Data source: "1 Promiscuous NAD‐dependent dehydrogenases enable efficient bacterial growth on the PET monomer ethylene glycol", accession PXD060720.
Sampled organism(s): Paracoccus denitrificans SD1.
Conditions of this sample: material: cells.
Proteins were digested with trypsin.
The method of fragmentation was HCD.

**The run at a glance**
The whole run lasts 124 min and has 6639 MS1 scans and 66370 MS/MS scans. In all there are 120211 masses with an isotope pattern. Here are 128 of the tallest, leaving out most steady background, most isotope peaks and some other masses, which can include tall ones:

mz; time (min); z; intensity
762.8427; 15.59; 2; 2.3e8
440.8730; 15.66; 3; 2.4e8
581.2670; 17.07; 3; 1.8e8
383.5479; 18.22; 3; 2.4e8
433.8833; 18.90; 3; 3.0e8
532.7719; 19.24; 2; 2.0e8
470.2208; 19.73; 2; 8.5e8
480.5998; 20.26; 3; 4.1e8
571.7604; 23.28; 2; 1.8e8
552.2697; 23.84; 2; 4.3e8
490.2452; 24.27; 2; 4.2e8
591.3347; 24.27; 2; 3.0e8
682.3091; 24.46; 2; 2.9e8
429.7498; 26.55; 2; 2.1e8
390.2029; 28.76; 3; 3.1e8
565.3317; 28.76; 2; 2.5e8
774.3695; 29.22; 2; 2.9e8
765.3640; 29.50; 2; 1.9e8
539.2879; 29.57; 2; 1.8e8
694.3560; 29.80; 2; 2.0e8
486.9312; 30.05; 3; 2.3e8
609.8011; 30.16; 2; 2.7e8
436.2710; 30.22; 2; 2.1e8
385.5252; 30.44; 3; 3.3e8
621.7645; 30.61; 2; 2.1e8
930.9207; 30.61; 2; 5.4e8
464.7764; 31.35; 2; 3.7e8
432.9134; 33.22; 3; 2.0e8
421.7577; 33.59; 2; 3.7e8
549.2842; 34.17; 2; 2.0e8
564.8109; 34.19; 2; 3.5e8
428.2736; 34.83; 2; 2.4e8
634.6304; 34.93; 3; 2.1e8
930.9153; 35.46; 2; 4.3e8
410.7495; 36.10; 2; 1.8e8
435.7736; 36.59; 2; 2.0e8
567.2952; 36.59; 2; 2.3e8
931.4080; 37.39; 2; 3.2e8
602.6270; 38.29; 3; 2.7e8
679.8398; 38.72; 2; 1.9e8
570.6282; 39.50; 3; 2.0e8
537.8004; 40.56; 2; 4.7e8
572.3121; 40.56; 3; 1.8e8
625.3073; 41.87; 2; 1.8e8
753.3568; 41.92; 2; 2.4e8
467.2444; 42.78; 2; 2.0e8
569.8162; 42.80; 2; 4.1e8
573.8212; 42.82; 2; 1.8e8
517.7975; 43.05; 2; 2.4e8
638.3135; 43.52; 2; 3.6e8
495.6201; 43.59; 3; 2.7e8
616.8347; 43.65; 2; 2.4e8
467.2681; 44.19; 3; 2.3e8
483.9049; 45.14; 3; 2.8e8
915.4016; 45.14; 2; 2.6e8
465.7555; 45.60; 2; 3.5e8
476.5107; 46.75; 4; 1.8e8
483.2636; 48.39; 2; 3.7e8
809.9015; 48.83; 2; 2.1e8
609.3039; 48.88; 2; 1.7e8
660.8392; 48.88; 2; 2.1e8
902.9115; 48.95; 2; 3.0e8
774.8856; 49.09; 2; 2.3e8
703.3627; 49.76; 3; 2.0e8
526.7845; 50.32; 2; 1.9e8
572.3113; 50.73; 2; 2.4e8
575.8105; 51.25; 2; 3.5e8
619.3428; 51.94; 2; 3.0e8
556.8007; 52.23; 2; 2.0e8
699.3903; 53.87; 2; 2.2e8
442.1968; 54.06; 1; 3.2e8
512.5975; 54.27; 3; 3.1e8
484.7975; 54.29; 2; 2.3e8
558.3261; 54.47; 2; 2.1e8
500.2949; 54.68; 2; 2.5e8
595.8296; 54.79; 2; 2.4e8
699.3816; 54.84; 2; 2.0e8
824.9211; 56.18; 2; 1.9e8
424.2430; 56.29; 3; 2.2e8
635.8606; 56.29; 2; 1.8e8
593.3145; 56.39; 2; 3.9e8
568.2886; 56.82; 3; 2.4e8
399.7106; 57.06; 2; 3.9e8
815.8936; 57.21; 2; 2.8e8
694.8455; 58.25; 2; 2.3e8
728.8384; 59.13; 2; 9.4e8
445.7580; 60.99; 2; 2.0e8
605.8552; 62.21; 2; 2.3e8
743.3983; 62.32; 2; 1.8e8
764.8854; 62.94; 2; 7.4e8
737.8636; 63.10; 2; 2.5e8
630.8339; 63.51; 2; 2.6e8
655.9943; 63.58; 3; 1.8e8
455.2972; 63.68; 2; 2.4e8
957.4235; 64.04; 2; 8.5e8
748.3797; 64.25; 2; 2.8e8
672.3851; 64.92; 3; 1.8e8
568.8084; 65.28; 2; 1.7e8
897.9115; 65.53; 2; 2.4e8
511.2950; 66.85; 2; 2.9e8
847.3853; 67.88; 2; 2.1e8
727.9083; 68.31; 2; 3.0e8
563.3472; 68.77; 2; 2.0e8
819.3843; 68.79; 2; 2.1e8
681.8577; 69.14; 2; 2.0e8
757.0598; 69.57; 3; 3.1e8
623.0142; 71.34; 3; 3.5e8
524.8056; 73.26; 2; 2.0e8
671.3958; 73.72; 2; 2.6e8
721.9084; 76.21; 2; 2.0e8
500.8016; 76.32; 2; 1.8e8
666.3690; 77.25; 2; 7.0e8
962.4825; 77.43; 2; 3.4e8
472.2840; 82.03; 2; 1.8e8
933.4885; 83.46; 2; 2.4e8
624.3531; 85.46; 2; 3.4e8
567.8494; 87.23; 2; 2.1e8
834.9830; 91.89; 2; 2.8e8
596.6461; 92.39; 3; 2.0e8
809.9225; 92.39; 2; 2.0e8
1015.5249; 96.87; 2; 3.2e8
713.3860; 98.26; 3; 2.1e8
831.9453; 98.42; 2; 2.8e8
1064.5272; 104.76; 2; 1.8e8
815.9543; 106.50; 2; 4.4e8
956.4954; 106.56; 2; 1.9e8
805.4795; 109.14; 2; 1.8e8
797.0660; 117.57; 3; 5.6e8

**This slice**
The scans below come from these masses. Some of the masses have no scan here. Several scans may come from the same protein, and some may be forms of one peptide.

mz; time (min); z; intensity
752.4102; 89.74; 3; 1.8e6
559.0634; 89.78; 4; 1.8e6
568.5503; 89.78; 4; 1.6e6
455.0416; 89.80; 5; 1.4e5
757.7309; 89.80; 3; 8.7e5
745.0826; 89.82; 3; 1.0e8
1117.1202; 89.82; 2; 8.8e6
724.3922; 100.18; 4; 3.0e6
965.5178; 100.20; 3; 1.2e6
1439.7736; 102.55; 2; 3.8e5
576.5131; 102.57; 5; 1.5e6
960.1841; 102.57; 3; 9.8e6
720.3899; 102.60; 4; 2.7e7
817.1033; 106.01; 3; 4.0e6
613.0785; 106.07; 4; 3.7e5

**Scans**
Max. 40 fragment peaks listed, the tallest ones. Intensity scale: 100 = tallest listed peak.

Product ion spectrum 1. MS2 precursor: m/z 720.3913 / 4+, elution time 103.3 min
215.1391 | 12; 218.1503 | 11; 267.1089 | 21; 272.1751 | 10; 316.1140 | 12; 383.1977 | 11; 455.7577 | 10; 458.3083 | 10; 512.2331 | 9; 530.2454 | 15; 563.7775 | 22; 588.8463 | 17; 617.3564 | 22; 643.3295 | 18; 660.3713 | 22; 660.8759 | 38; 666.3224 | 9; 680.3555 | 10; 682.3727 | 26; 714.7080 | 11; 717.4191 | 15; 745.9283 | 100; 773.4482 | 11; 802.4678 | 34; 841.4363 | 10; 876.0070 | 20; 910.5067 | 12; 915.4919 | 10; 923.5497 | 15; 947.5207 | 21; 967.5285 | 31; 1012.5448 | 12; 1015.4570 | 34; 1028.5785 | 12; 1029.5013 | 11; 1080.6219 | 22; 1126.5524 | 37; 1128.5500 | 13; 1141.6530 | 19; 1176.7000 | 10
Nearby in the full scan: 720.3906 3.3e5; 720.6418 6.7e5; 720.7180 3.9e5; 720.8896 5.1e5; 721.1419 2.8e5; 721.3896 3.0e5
Best match: TLDEAIEGADLFLGLSGPGVLKPHMVAK 0.99
Ion assignments: y15++ = 745.93 | y13++ = 660.88 | y16++ = 802.47 | b10 = 1015.46 | y6 = 682.37 | y12++ = 617.36 | y19+++ = 660.37 | y17++ = 876.01 | b6 = 643.33 | y11++ = 588.85 | y8 = 923.55 | b5 = 530.25 | y14++ = 717.42 | b11 = 1128.55 | b2 = 215.14 | internal DEA = 316.11 | y2 = 218.15 | y11 = 1176.70 | b5-H2O = 512.23

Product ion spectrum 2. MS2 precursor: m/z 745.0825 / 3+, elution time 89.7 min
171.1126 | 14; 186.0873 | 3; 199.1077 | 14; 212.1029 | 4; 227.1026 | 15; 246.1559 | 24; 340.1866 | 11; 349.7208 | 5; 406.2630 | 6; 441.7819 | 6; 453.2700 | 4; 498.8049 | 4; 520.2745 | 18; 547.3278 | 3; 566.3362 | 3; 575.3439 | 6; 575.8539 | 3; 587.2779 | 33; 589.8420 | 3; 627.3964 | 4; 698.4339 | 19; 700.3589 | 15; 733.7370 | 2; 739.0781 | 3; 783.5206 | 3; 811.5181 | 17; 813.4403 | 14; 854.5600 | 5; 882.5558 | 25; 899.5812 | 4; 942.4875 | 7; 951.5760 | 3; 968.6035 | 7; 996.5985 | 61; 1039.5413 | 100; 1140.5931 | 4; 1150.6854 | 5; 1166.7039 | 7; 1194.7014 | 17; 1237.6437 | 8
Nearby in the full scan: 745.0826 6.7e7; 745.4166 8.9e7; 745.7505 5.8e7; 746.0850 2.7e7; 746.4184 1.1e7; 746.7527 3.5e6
Best match: RPIIFALANPTPEILPEDAR 0.99
Ion assignments: y9 = 1039.54 | b9 = 996.60 | y5 = 587.28 | b8 = 882.56 | y2 = 246.16 | b6 = 698.43 | y9++ = 520.27 | b7 = 811.52 | b11 = 1194.70 | y6 = 700.36 | internal PE = 227.10 | y7 = 813.44 | internal PT-CO = 171.11 | internal PT = 199.11 | internal PEI = 340.19 | y11 = 1237.64 | a9 = 968.60 | a11 = 1166.70 | y8 = 942.49 | b7++ = 406.26 | b8++ = 441.78 | b6++ = 349.72 | a8 = 854.56 | internal PEIL = 453.27 | b9++ = 498.80 | y10 = 1140.59 | b5 = 627.40 | internal NP = 212.10 | internal AN = 186.09 | a7 = 783.52 | p-H2O+++ = 739.08 | b10++ = 547.33

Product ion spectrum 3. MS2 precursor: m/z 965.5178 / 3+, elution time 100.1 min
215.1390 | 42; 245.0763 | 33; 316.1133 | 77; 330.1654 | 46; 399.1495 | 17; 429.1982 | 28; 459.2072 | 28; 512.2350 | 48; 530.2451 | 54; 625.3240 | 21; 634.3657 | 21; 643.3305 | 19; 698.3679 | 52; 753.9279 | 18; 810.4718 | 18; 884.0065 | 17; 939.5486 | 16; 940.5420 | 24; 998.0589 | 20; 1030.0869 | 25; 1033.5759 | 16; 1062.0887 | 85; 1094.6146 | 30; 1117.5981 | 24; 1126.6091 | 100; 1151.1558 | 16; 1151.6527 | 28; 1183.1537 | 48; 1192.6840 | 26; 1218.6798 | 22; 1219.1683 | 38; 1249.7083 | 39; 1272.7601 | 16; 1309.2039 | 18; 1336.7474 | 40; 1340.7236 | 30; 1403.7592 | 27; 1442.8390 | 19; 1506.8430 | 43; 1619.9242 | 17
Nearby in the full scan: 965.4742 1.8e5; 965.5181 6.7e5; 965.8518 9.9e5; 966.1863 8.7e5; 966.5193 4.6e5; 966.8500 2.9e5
Against scan 1, this peptide measures about 16.00 Da heavier. Recurring here: scan 1's b2, b5 and b6. Shifted by that mass, divided by the ion's charge: scan 1's y6 to 698.37, y8 to 939.55, y11 to 1192.68, y15++ to 753.93, y16++ to 810.47.
Best match: TLDEAIEGADLFLGLSGPGVLKPHM[+15.9949]VAK 0.99
Ion assignments: y22++ = 1126.61 | y21++ = 1062.09 | internal DEA = 316.11 | b5 = 530.25 | y6 = 698.37 | y23++ = 1183.15 | b5-H2O = 512.24 | b3 = 330.17 | y15 = 1506.84 | b2 = 215.14 | y13 = 1336.75 | y12 = 1249.71 | internal DE = 245.08 | y26++ = 1340.72 | y22-CH4SO++ = 1094.61 | internal LDEA = 429.20 | y23-CH4SO++ 13C = 1151.65 | b4 = 459.21 | y11 = 1192.68 | y21-CH4SO++ = 1030.09 | y22-H2O++ = 1117.60 | y18++ = 940.54 | y24++ = 1218.68 | y6-CH4SO = 634.37 | b6-H2O = 625.32 | y19++ = 998.06 | b6 = 643.33 | y15-CH4SO = 1442.84 | y15++ = 753.93 | y16++ = 810.47 | y17++ = 884.01 | y16 = 1619.92 | y8 = 939.55 | y20++ = 1033.58 | y23-CH4SO++ = 1151.16

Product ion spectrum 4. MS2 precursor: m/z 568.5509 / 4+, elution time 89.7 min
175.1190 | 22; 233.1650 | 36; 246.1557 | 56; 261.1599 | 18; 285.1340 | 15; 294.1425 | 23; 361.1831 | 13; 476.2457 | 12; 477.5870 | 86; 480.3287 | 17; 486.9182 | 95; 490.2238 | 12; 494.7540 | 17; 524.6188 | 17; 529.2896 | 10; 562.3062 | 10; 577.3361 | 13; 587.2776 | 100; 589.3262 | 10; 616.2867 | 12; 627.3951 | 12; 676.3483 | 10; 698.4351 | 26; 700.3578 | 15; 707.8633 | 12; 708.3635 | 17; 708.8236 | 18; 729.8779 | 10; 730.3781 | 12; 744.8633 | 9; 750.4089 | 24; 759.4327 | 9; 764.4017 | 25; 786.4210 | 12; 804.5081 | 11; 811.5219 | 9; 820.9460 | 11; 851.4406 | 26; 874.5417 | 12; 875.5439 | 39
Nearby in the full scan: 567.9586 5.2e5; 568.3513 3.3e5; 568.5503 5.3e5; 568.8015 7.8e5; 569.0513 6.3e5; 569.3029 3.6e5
Against scan 2, the neutral mass is about 37.95 Da heavier. Shared peaks include scan 2's b5, b6, b7, y2, y5 and y6.
Best match: RPIIFALANPTPEILPEDAR plus a calcium ion in place of two protons (+37.947 Da), site not determined 0.90
Ion assignments: y5 = 587.28 | y2 = 246.16 | b6 = 698.44 | y5++ = 294.14 | y1 = 175.12 | b4 = 480.33 | y6 = 700.36 | y5-H2O++ = 285.13 | y3 = 361.18 | y4 = 490.22 | b13++ 13C = 730.38 | b14++ = 786.42 | b5 = 627.40 | b13++ = 729.88 | b7 = 811.52

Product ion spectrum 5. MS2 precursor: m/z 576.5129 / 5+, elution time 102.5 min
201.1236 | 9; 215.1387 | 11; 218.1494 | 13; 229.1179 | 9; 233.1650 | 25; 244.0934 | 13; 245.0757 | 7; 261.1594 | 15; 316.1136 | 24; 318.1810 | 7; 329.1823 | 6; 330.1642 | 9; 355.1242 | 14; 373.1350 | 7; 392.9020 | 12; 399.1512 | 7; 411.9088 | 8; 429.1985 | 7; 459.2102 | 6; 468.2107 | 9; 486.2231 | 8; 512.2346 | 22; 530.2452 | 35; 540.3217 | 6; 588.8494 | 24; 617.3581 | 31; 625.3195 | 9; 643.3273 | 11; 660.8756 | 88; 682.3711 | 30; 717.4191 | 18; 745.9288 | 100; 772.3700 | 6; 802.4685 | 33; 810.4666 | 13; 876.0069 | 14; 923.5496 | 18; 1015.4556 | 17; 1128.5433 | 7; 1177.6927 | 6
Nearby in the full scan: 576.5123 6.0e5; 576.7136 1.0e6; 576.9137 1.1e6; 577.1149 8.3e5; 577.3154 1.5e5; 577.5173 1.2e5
The same neutral mass as scan 1, in a different charge state. Recurring here: scan 1's y8, y11++, y12++, y13++, y14++, y15++, y16++ and y17++.
Best match: TLDEAIEGADLFLGLSGPGVLKPHMVAK 0.99
Ion assignments: y15++ = 745.93 | y13++ = 660.88 | b5 = 530.25 | y16++ = 802.47 | y12++ = 617.36 | y6 = 682.37 | internal LF-CO = 233.17 | y11++ = 588.85 | internal DEA = 316.11 | b5-H2O = 512.23 | y14++ = 717.42 | y8 = 923.55 | b10 = 1015.46 | internal LF = 261.16 | y17++ = 876.01 | y2 = 218.15 | y7 = 810.47 | internal GAD = 244.09 | y11+++ = 392.90 | b2 = 215.14 | b6 = 643.33 | b3 = 330.16 | b6-H2O = 625.32 | y2-NH3 = 201.12 | internal LD = 229.12 | y12+++ = 411.91 | internal EGAD = 373.14 | internal DE = 245.08 | internal FLG = 318.18 | b11 = 1128.54 | internal LDEA = 429.20 | b4 = 459.21 | b7 = 772.37 | y10++ = 540.32

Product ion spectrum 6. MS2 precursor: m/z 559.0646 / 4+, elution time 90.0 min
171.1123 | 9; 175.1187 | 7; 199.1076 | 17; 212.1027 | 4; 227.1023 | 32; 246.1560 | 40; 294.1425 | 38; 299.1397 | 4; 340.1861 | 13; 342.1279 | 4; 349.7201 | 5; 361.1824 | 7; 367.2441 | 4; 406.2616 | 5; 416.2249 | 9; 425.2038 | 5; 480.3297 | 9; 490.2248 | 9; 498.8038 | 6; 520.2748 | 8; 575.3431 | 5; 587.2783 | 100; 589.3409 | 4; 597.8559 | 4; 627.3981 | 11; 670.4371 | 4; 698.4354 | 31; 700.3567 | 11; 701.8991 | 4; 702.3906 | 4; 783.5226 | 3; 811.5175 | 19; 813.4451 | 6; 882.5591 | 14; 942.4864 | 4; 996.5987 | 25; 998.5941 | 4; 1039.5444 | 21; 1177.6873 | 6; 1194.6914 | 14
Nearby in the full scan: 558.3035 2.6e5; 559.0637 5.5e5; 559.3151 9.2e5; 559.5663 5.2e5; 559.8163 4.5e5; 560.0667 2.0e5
The same neutral mass as scan 2, in a different charge state and at about the same time. The peaks in common include that scan's b11, y2, y5, y6, y7, y8, y9 and y9++.
Best match: RPIIFALANPTPEILPEDAR 0.99
Ion assignments: y5 = 587.28 | y2 = 246.16 | y5++ = 294.14 | internal PE = 227.10 | b6 = 698.44 | b9 = 996.60 | y9 = 1039.54 | b7 = 811.52 | internal PT = 199.11 | b11 = 1194.69 | b8 = 882.56 | internal PEI = 340.19 | y6 = 700.36 | b5 = 627.40 | y4 = 490.22 | internal PT-CO = 171.11 | b4 = 480.33 | y9++ = 520.27 | y1 = 175.12 | y3 = 361.18 | y7 = 813.45 | b9++ = 498.80 | internal PTPE = 425.20 | b6++ = 349.72 | b7++ = 406.26 | b13-NH3++ = 702.39 | internal NP = 212.10 | b11++ = 597.86 | b11-NH3++ = 589.34 | a6 = 670.44 | b3 = 367.24 | internal PED = 342.13 | b13-H2O++ = 701.90 | y8 = 942.49 | a7 = 783.52

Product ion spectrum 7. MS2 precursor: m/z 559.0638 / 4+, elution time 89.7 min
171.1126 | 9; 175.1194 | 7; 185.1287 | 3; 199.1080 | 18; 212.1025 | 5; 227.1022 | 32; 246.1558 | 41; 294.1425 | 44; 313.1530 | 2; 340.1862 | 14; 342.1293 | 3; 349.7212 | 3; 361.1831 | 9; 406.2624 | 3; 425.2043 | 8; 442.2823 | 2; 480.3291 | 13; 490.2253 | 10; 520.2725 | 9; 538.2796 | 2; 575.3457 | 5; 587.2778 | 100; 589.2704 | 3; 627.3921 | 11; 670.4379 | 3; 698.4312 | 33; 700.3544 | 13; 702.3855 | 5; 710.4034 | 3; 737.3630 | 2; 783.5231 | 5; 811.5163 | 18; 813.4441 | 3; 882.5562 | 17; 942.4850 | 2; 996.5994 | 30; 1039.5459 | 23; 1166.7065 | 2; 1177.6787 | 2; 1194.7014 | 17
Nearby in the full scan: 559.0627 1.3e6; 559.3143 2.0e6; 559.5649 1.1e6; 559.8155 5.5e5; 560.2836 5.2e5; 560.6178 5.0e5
The same neutral mass as scan 2, at another charge and at about the same time. The peaks in common include scan 2's b11, y2, y5, y6, y7, y8, y9 and y9++.
Best match: RPIIFALANPTPEILPEDAR 0.99
Ion assignments: y5 = 587.28 | y5++ = 294.14 | y2 = 246.16 | b6 = 698.43 | internal PE = 227.10 | b9 = 996.60 | y9 = 1039.55 | b7 = 811.52 | internal PT = 199.11 | b11 = 1194.70 | b8 = 882.56 | internal PEI = 340.19 | y6 = 700.35 | b4 = 480.33 | b5 = 627.39 | y4 = 490.23 | y9++ = 520.27 | internal PT-CO = 171.11 | y3 = 361.18 | internal PTPE = 425.20 | y1 = 175.12 | a7 = 783.52 | internal NP = 212.10 | b13-NH3++ = 702.39 | b7++ = 406.26 | y7 = 813.44 | internal PED = 342.13 | b6++ = 349.72 | a6 = 670.44 | internal AL = 185.13 | y8 = 942.49 | internal NPT = 313.15 | a11 = 1166.71 | b11-NH3 = 1177.68

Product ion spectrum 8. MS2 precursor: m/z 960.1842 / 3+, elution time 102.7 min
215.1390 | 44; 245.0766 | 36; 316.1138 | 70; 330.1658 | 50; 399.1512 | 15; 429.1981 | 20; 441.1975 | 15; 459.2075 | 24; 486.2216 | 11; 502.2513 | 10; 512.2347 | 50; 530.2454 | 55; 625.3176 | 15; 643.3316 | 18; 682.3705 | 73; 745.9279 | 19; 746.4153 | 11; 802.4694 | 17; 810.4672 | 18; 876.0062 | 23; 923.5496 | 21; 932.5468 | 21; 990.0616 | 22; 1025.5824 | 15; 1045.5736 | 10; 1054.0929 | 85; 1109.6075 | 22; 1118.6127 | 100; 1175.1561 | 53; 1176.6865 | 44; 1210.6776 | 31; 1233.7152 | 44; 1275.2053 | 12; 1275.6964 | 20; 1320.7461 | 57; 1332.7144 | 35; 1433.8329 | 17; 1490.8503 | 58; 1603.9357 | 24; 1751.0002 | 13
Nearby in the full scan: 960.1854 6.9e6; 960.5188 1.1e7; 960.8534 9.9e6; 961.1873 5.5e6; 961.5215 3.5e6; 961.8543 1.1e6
Same neutral mass as scan 5, in a different charge state and at about the same time. The peaks in common include scan 5's b5, b6, y6, y7, y8, y15++, y16++ and y17++.
Best match: TLDEAIEGADLFLGLSGPGVLKPHMVAK 0.99
Ion assignments: y22++ = 1118.61 | y21++ = 1054.09 | y6 = 682.37 | internal DEA = 316.11 | y15 = 1490.85 | y13 = 1320.75 | b5 = 530.25 | y23++ = 1175.16 | b3 = 330.17 | b5-H2O = 512.23 | y12 = 1233.72 | y11 = 1176.69 | b2 = 215.14 | internal DE = 245.08 | y26++ = 1332.71 | y24++ = 1210.68 | y16 = 1603.94 | b4 = 459.21 | y17++ = 876.01 | y19++ = 990.06 | y22-H2O++ = 1109.61 | y8 = 923.55 | y18++ = 932.55 | y25++ 13C = 1275.70 | internal LDEA = 429.20 | y15++ = 745.93 | y7 = 810.47 | b6 = 643.33 | y14 = 1433.83 | y16++ = 802.47 | b6-H2O = 625.32 | y20++ = 1025.58 | b4-H2O = 441.20 | y17 = 1751.00 | y25++ = 1275.21 | a5 = 502.25 | y21-NH3++ = 1045.57

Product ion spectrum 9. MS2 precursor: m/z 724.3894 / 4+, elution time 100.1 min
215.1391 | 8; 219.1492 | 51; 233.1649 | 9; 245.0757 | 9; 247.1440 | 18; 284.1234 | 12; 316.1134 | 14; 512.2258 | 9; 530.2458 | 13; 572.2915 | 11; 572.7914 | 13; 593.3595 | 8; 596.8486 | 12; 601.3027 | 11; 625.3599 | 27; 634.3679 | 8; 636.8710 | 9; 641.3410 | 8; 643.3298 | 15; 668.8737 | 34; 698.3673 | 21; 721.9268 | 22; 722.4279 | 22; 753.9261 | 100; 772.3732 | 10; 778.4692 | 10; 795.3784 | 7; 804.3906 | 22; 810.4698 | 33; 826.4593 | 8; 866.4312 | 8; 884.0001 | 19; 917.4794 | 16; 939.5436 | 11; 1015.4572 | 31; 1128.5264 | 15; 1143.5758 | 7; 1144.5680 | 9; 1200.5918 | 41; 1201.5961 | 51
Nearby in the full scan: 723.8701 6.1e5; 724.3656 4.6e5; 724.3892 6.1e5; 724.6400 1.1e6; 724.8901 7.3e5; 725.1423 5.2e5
Same neutral mass as scan 3, at another charge and at about the same time. The peaks in common include that scan's b2, b5, b6, y6, y8, y15++, y16++ and y17++.
Best match: TLDEAIEGADLFLGLSGPGVLKPHM[+15.9949]VAK 0.99
Ion assignments: y15++ = 753.93 | y13++ = 668.87 | y16++ = 810.47 | b10 = 1015.46 | y12++ = 625.36 | y15-CH4SO++ 13C = 722.43 | y15-CH4SO++ = 721.93 | y6 = 698.37 | y17++ = 884.00 | b6 = 643.33 | internal DEA = 316.11 | b5 = 530.25 | y11++ = 596.85 | y8 = 939.54 | b7 = 772.37 | y16-CH4SO++ = 778.47 | internal DE = 245.08 | y13-CH4SO++ = 636.87 | b2 = 215.14 | y12-CH4SO++ = 593.36 | y7 = 826.46 | y6-CH4SO = 634.37

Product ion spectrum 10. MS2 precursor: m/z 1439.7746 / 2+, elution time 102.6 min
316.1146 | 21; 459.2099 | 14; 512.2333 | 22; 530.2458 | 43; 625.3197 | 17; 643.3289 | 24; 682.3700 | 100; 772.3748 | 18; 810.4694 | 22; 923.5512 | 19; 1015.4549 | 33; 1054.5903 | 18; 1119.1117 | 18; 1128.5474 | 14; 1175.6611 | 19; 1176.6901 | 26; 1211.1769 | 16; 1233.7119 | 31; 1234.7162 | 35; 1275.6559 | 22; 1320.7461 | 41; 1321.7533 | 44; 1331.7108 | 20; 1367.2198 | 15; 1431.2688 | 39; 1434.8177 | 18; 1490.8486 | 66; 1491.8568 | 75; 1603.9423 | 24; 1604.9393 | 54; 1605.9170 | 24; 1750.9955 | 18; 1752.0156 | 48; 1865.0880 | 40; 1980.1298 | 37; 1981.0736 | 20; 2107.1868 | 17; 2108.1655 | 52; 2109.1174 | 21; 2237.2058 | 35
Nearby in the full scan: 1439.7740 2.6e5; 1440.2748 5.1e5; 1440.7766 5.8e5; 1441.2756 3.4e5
The same neutral mass as scan 1, at another charge. Shared peaks include that scan's b5, b6, b10, b11, y6, y8 and y11.
Best match: TLDEAIEGADLFLGLSGPGVLKPHMVAK 0.99
Ion assignments: y6 = 682.37 | y15 13C = 1491.86 | y15 = 1490.85 | y13 13C = 1321.75 | b5 = 530.25 | y13 = 1320.75 | p-NH3++ = 1431.27 | y12 13C = 1234.72 | b10 = 1015.45 | y12 = 1233.71 | y11 = 1176.69 | y16 = 1603.94 | b6 = 643.33 | b5-H2O = 512.23 | y7 = 810.47 | internal DEA = 316.11 | y8 = 923.55 | y17 = 1751.00 | b7 = 772.37 | y21 = 2107.19 | b6-H2O = 625.32 | b4 = 459.21 | b11 = 1128.55

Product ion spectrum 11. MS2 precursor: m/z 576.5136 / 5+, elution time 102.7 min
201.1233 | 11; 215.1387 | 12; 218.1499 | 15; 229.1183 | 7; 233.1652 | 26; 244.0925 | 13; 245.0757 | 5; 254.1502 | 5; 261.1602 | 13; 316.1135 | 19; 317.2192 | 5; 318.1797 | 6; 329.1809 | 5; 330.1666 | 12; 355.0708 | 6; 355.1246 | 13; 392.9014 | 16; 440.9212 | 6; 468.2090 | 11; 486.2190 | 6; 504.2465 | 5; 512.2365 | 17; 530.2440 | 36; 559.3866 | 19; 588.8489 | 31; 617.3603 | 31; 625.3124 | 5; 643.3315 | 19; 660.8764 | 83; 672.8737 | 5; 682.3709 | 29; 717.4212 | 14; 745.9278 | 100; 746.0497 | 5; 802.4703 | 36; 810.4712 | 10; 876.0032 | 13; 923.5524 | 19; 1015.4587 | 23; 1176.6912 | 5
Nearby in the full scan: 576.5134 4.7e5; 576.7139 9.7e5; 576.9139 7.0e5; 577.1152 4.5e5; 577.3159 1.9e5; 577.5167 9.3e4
The same neutral mass as scan 8, at another charge and at about the same time. The peaks in common include scan 8's b6, y6, y7, y8, y11, y15++, y16++ and y17++.
Best match: TLDEAIEGADLFLGLSGPGVLKPHMVAK 0.99
Ion assignments: y15++ = 745.93 | y13++ = 660.88 | y16++ = 802.47 | b5 = 530.24 | y11++ = 588.85 | y12++ = 617.36 | y6 = 682.37 | internal LF-CO = 233.17 | b10 = 1015.46 | y8 = 923.55 | b6 = 643.33 | internal DEA = 316.11 | b5-H2O = 512.24 | y11+++ = 392.90 | y2 = 218.15 | y14++ = 717.42 | internal LF = 261.16 | y17++ = 876.00 | internal GAD = 244.09 | b3 = 330.17 | b2 = 215.14 | y2-NH3 = 201.12 | y7 = 810.47 | internal LD = 229.12 | y13+++ = 440.92 | internal FLG = 318.18 | internal DE = 245.08 | y3 = 317.22 | y11 = 1176.69 | internal PGV = 254.15 | b6-H2O = 625.31

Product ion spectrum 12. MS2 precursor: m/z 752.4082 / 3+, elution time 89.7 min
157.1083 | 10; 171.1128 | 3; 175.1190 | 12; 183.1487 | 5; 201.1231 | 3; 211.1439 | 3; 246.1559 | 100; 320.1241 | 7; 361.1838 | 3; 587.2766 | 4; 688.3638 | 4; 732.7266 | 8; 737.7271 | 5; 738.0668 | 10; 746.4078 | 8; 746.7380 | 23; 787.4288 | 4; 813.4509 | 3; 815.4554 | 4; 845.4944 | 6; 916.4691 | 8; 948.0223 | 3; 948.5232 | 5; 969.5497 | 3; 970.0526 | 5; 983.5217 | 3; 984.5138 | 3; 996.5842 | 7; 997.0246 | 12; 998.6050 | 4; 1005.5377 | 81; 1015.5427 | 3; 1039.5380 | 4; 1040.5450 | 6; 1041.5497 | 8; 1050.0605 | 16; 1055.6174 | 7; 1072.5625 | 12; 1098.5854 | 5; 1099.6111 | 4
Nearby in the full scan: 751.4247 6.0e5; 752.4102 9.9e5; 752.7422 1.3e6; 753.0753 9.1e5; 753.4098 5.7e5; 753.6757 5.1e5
Best match: RPIIFALANPTPEILPEDAR + a sodium ion in place of a proton (+21.982 Da) (site open) 0.40
Ion assignments: y2 = 246.16 | b18++ = 1005.54 | p-NH3+++ = 746.74 | y19++ = 1050.06 | y1 = 175.12 | b18-NH3++ = 997.02 | y1-H2O = 157.11 | y19-NH3++ = 1041.55 | p-H2O+++ = 746.41 | internal PI-CO = 183.15 | b17++ 13C = 948.52 | y5 = 587.28 | y3 = 361.18 | b17++ = 948.02 | internal PI = 211.14 | y7 = 813.45

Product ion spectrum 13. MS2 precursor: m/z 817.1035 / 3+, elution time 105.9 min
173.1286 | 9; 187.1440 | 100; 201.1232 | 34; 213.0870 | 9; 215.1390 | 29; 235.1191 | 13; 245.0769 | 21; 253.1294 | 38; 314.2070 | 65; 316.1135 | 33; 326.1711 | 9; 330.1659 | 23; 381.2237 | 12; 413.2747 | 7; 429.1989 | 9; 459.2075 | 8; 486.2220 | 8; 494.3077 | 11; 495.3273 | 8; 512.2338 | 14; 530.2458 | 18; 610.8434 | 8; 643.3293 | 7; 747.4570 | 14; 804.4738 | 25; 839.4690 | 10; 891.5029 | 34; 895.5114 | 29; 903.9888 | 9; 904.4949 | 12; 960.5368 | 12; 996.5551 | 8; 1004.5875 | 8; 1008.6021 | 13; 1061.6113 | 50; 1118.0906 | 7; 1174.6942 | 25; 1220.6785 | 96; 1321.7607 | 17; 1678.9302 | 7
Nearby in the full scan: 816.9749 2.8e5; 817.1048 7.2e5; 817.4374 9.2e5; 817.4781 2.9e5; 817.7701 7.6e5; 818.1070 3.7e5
Compared with scan 5, this peptide measures about 429.24 Da lighter. Shared peaks include scan 5's b2, b3, b4, b5 and b6. Shifted by that mass: scan 5's y6 to 253.13 (y2 here), y7 to 381.22 (y3 here), y8 to 494.31 (y4 here).
Best match: TLDEAIEGADLFLGLSGPGVLKPH 0.99
Ion assignments: a2 = 187.14 | y11 = 1061.61 | y2 = 253.13 | y9 = 891.50 | internal LS = 201.12 | internal DEA = 316.11 | b2 = 215.14 | y8 = 804.47 | y12 = 1174.69 | b3 = 330.17 | internal DE = 245.08 | b5 = 530.25 | y13 = 1321.76 | b5-H2O = 512.23 | y7 = 747.46 | y2-H2O = 235.12 | y3 = 381.22 | y18++ 13C = 904.49 | y19++ = 960.54 | y4 = 494.31 | y17++ = 839.47 | internal LS-CO = 173.13 | internal LDEA = 429.20 | y18++ = 903.99 | internal PGVLK = 495.33 | y10 = 1004.59 | b4 = 459.21 | y22++ = 1118.09 | b6 = 643.33

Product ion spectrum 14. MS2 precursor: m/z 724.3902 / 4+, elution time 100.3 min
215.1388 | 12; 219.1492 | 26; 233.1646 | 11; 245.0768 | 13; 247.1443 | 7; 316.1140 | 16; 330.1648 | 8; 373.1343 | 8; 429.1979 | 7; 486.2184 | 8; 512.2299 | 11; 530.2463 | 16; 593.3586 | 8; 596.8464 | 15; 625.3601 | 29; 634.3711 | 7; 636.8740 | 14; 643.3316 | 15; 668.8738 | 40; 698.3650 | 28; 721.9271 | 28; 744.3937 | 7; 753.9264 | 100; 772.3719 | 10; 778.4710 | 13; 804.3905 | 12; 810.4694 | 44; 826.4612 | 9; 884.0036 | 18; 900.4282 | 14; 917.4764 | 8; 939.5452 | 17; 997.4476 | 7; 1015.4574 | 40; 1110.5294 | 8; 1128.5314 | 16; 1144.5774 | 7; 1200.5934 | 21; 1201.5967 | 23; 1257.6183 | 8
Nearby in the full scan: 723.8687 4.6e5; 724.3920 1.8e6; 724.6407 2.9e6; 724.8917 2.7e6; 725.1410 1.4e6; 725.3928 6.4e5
The same neutral mass as scan 3, in a different charge state and at about the same time. The peaks in common include scan 3's b3, b5, b6, y6, y8, y15++, y16++ and y17++.
Best match: TLDEAIEGADLFLGLSGPGVLKPHM[+15.9949]VAK 0.99
Ion assignments: y15++ = 753.93 | y16++ = 810.47 | b10 = 1015.46 | y13++ = 668.87 | y12++ = 625.36 | y15-CH4SO++ = 721.93 | y6 = 698.37 | y17++ = 884.00 | y8 = 939.55 | b11 = 1128.53 | b5 = 530.25 | internal DEA = 316.11 | b6 = 643.33 | y11++ = 596.85 | y13-CH4SO++ = 636.87 | b9 = 900.43 | internal DE = 245.08 | y16-CH4SO++ = 778.47 | b2 = 215.14 | b5-H2O = 512.23 | b7 = 772.37 | y7 = 826.46 | b3 = 330.16 | internal EGAD = 373.13 | y12-CH4SO++ = 593.36 | b11-H2O = 1110.53 | y6-CH4SO = 634.37 | internal LDEA = 429.20 | b10-H2O = 997.45

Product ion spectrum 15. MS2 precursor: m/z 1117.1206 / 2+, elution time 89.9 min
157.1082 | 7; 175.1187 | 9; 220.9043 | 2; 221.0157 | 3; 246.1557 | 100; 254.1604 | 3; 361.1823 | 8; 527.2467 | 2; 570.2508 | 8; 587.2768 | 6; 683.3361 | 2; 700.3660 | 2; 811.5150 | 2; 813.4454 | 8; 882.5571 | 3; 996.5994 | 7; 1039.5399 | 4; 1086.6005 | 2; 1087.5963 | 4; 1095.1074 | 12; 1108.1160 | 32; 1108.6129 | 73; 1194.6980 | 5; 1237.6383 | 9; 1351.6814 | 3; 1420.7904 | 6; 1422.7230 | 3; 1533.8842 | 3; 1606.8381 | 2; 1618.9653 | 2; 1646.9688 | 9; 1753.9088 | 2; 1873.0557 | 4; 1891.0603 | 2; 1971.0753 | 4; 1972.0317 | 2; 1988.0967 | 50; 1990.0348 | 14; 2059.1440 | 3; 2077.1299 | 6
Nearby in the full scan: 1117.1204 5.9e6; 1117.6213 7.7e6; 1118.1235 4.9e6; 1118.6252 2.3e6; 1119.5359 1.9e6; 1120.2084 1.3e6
The same neutral mass as scan 7, in a different charge state and at about the same time. The peaks in common include scan 7's b11, y1, y2, y3, y5, y6, y7 and y9.
Best match: RPIIFALANPTPEILPEDAR 0.99
Ion assignments: y2 = 246.16 | p-NH3++ = 1108.61 | b18 = 1988.10 | p-H2O++ = 1108.12 | b15 = 1646.97 | y11 = 1237.64 | y1 = 175.12 | y5-NH3 = 570.25 | y7 = 813.45 | y3 = 361.18 | y1-H2O = 157.11 | b9 = 996.60 | b13 = 1420.79 | y5 = 587.28 | y19 = 2077.13 | b11 = 1194.70 | y9 = 1039.54 | b18-NH3 = 1971.08 | b17 = 1873.06 | y13 = 1422.72 | y12 = 1351.68 | b8 = 882.56 | b14 = 1533.88 | b2 = 254.16 | y6 = 700.37 | b7 = 811.52 | y15 = 1606.84 | y16 = 1753.91 | a15 = 1618.97 | y6-NH3 = 683.34

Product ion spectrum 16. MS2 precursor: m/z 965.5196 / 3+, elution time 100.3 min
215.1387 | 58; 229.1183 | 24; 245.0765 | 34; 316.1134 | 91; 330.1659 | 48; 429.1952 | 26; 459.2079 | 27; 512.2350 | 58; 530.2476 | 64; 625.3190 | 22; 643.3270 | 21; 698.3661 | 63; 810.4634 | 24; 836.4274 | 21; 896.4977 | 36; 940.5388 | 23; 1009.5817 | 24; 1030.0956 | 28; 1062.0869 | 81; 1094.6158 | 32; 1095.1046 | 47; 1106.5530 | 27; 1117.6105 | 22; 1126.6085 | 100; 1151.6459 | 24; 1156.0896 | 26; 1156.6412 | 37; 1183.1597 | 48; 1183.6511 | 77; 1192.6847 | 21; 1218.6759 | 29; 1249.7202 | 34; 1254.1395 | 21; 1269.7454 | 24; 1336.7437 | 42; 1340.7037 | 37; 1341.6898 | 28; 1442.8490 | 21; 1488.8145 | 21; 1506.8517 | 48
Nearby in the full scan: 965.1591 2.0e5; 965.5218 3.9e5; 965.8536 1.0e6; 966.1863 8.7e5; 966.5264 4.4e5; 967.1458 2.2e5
The same neutral mass as scan 14, at another charge and at about the same time. Shared peaks include that scan's b2, b3, b5, b6, y6 and y16++.
Best match: TLDEAIEGADLFLGLSGPGVLKPHM[+15.9949]VAK 0.90
Ion assignments: y22++ = 1126.61 | internal DEA = 316.11 | y21++ = 1062.09 | y23++ 13C = 1183.65 | b5 = 530.25 | y6 = 698.37 | b5-H2O = 512.24 | b2 = 215.14 | y15 = 1506.85 | y23++ = 1183.16 | b3 = 330.17 | y13 = 1336.74 | y26++ = 1340.70 | internal DE = 245.08 | y12 = 1249.72 | y22-CH4SO++ = 1094.62 | y24++ = 1218.68 | b4 = 459.21 | internal LDEA = 429.20 | y16++ = 810.46 | internal LD = 229.12 | y18++ = 940.54 | y22-H2O++ = 1117.61 | b6-H2O = 625.32 | b6 = 643.33 | y15-CH4SO = 1442.85 | y11 = 1192.68 | y15-H2O = 1488.81

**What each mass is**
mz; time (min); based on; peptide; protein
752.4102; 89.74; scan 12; RPIIFALANPTPEILPEDAR with a sodium ion in place of a proton (+21.982 Da) (unlocalised) (only a guess); Malate dehydrogenase (Oxaloacetate-decarboxylating) (NADP(+))., Phosphate acetyltransferase (A1B472), if the peptide is right
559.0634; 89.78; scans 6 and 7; RPIIFALANPTPEILPEDAR; Malate dehydrogenase (Oxaloacetate-decarboxylating) (NADP(+))., Phosphate acetyltransferase (A1B472)
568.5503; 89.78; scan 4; RPIIFALANPTPEILPEDAR, carrying a calcium ion in place of two protons (+37.947 Da) at an undetermined site; Malate dehydrogenase (Oxaloacetate-decarboxylating) (NADP(+))., Phosphate acetyltransferase (A1B472)
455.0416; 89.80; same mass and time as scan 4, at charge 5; RPIIFALANPTPEILPEDAR + a calcium ion in place of two protons (+37.947 Da) (site open); Malate dehydrogenase (Oxaloacetate-decarboxylating) (NADP(+))., Phosphate acetyltransferase (A1B472)
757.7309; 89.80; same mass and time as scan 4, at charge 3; RPIIFALANPTPEILPEDAR with a calcium ion in place of two protons (+37.947 Da) (unlocalised); Malate dehydrogenase (Oxaloacetate-decarboxylating) (NADP(+))., Phosphate acetyltransferase (A1B472)
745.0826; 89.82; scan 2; RPIIFALANPTPEILPEDAR; Malate dehydrogenase (Oxaloacetate-decarboxylating) (NADP(+))., Phosphate acetyltransferase (A1B472)
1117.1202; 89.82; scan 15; RPIIFALANPTPEILPEDAR; Malate dehydrogenase (Oxaloacetate-decarboxylating) (NADP(+))., Phosphate acetyltransferase (A1B472)
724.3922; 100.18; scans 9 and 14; TLDEAIEGADLFLGLSGPGVLKPHM[+15.9949]VAK; Malate dehydrogenase (Oxaloacetate-decarboxylating) (NADP(+))., Phosphate acetyltransferase (A1B472)
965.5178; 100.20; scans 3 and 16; TLDEAIEGADLFLGLSGPGVLKPHM[+15.9949]VAK; Malate dehydrogenase (Oxaloacetate-decarboxylating) (NADP(+))., Phosphate acetyltransferase (A1B472)
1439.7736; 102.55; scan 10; TLDEAIEGADLFLGLSGPGVLKPHMVAK; Malate dehydrogenase (Oxaloacetate-decarboxylating) (NADP(+))., Phosphate acetyltransferase (A1B472)
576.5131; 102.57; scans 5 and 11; TLDEAIEGADLFLGLSGPGVLKPHMVAK; Malate dehydrogenase (Oxaloacetate-decarboxylating) (NADP(+))., Phosphate acetyltransferase (A1B472)
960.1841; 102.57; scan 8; TLDEAIEGADLFLGLSGPGVLKPHMVAK; Malate dehydrogenase (Oxaloacetate-decarboxylating) (NADP(+))., Phosphate acetyltransferase (A1B472)
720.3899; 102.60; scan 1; TLDEAIEGADLFLGLSGPGVLKPHMVAK; Malate dehydrogenase (Oxaloacetate-decarboxylating) (NADP(+))., Phosphate acetyltransferase (A1B472)
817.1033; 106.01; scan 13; TLDEAIEGADLFLGLSGPGVLKPH; Malate dehydrogenase (Oxaloacetate-decarboxylating) (NADP(+))., Phosphate acetyltransferase (A1B472)
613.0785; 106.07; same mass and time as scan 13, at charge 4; TLDEAIEGADLFLGLSGPGVLKPH; Malate dehydrogenase (Oxaloacetate-decarboxylating) (NADP(+))., Phosphate acetyltransferase (A1B472)

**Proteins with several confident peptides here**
- Scans 1, 2, 3, 4, 5, 6, 7, 8, 9, 10, 11, 13, 14, 15 and 16: 3 peptides of Malate dehydrogenase (Oxaloacetate-decarboxylating) (NADP(+))., Phosphate acetyltransferase (Pden_2224, A1B472). These scans cover residues 252-279 and 283-302 of its 759 residues. Scan 12 may belong here too.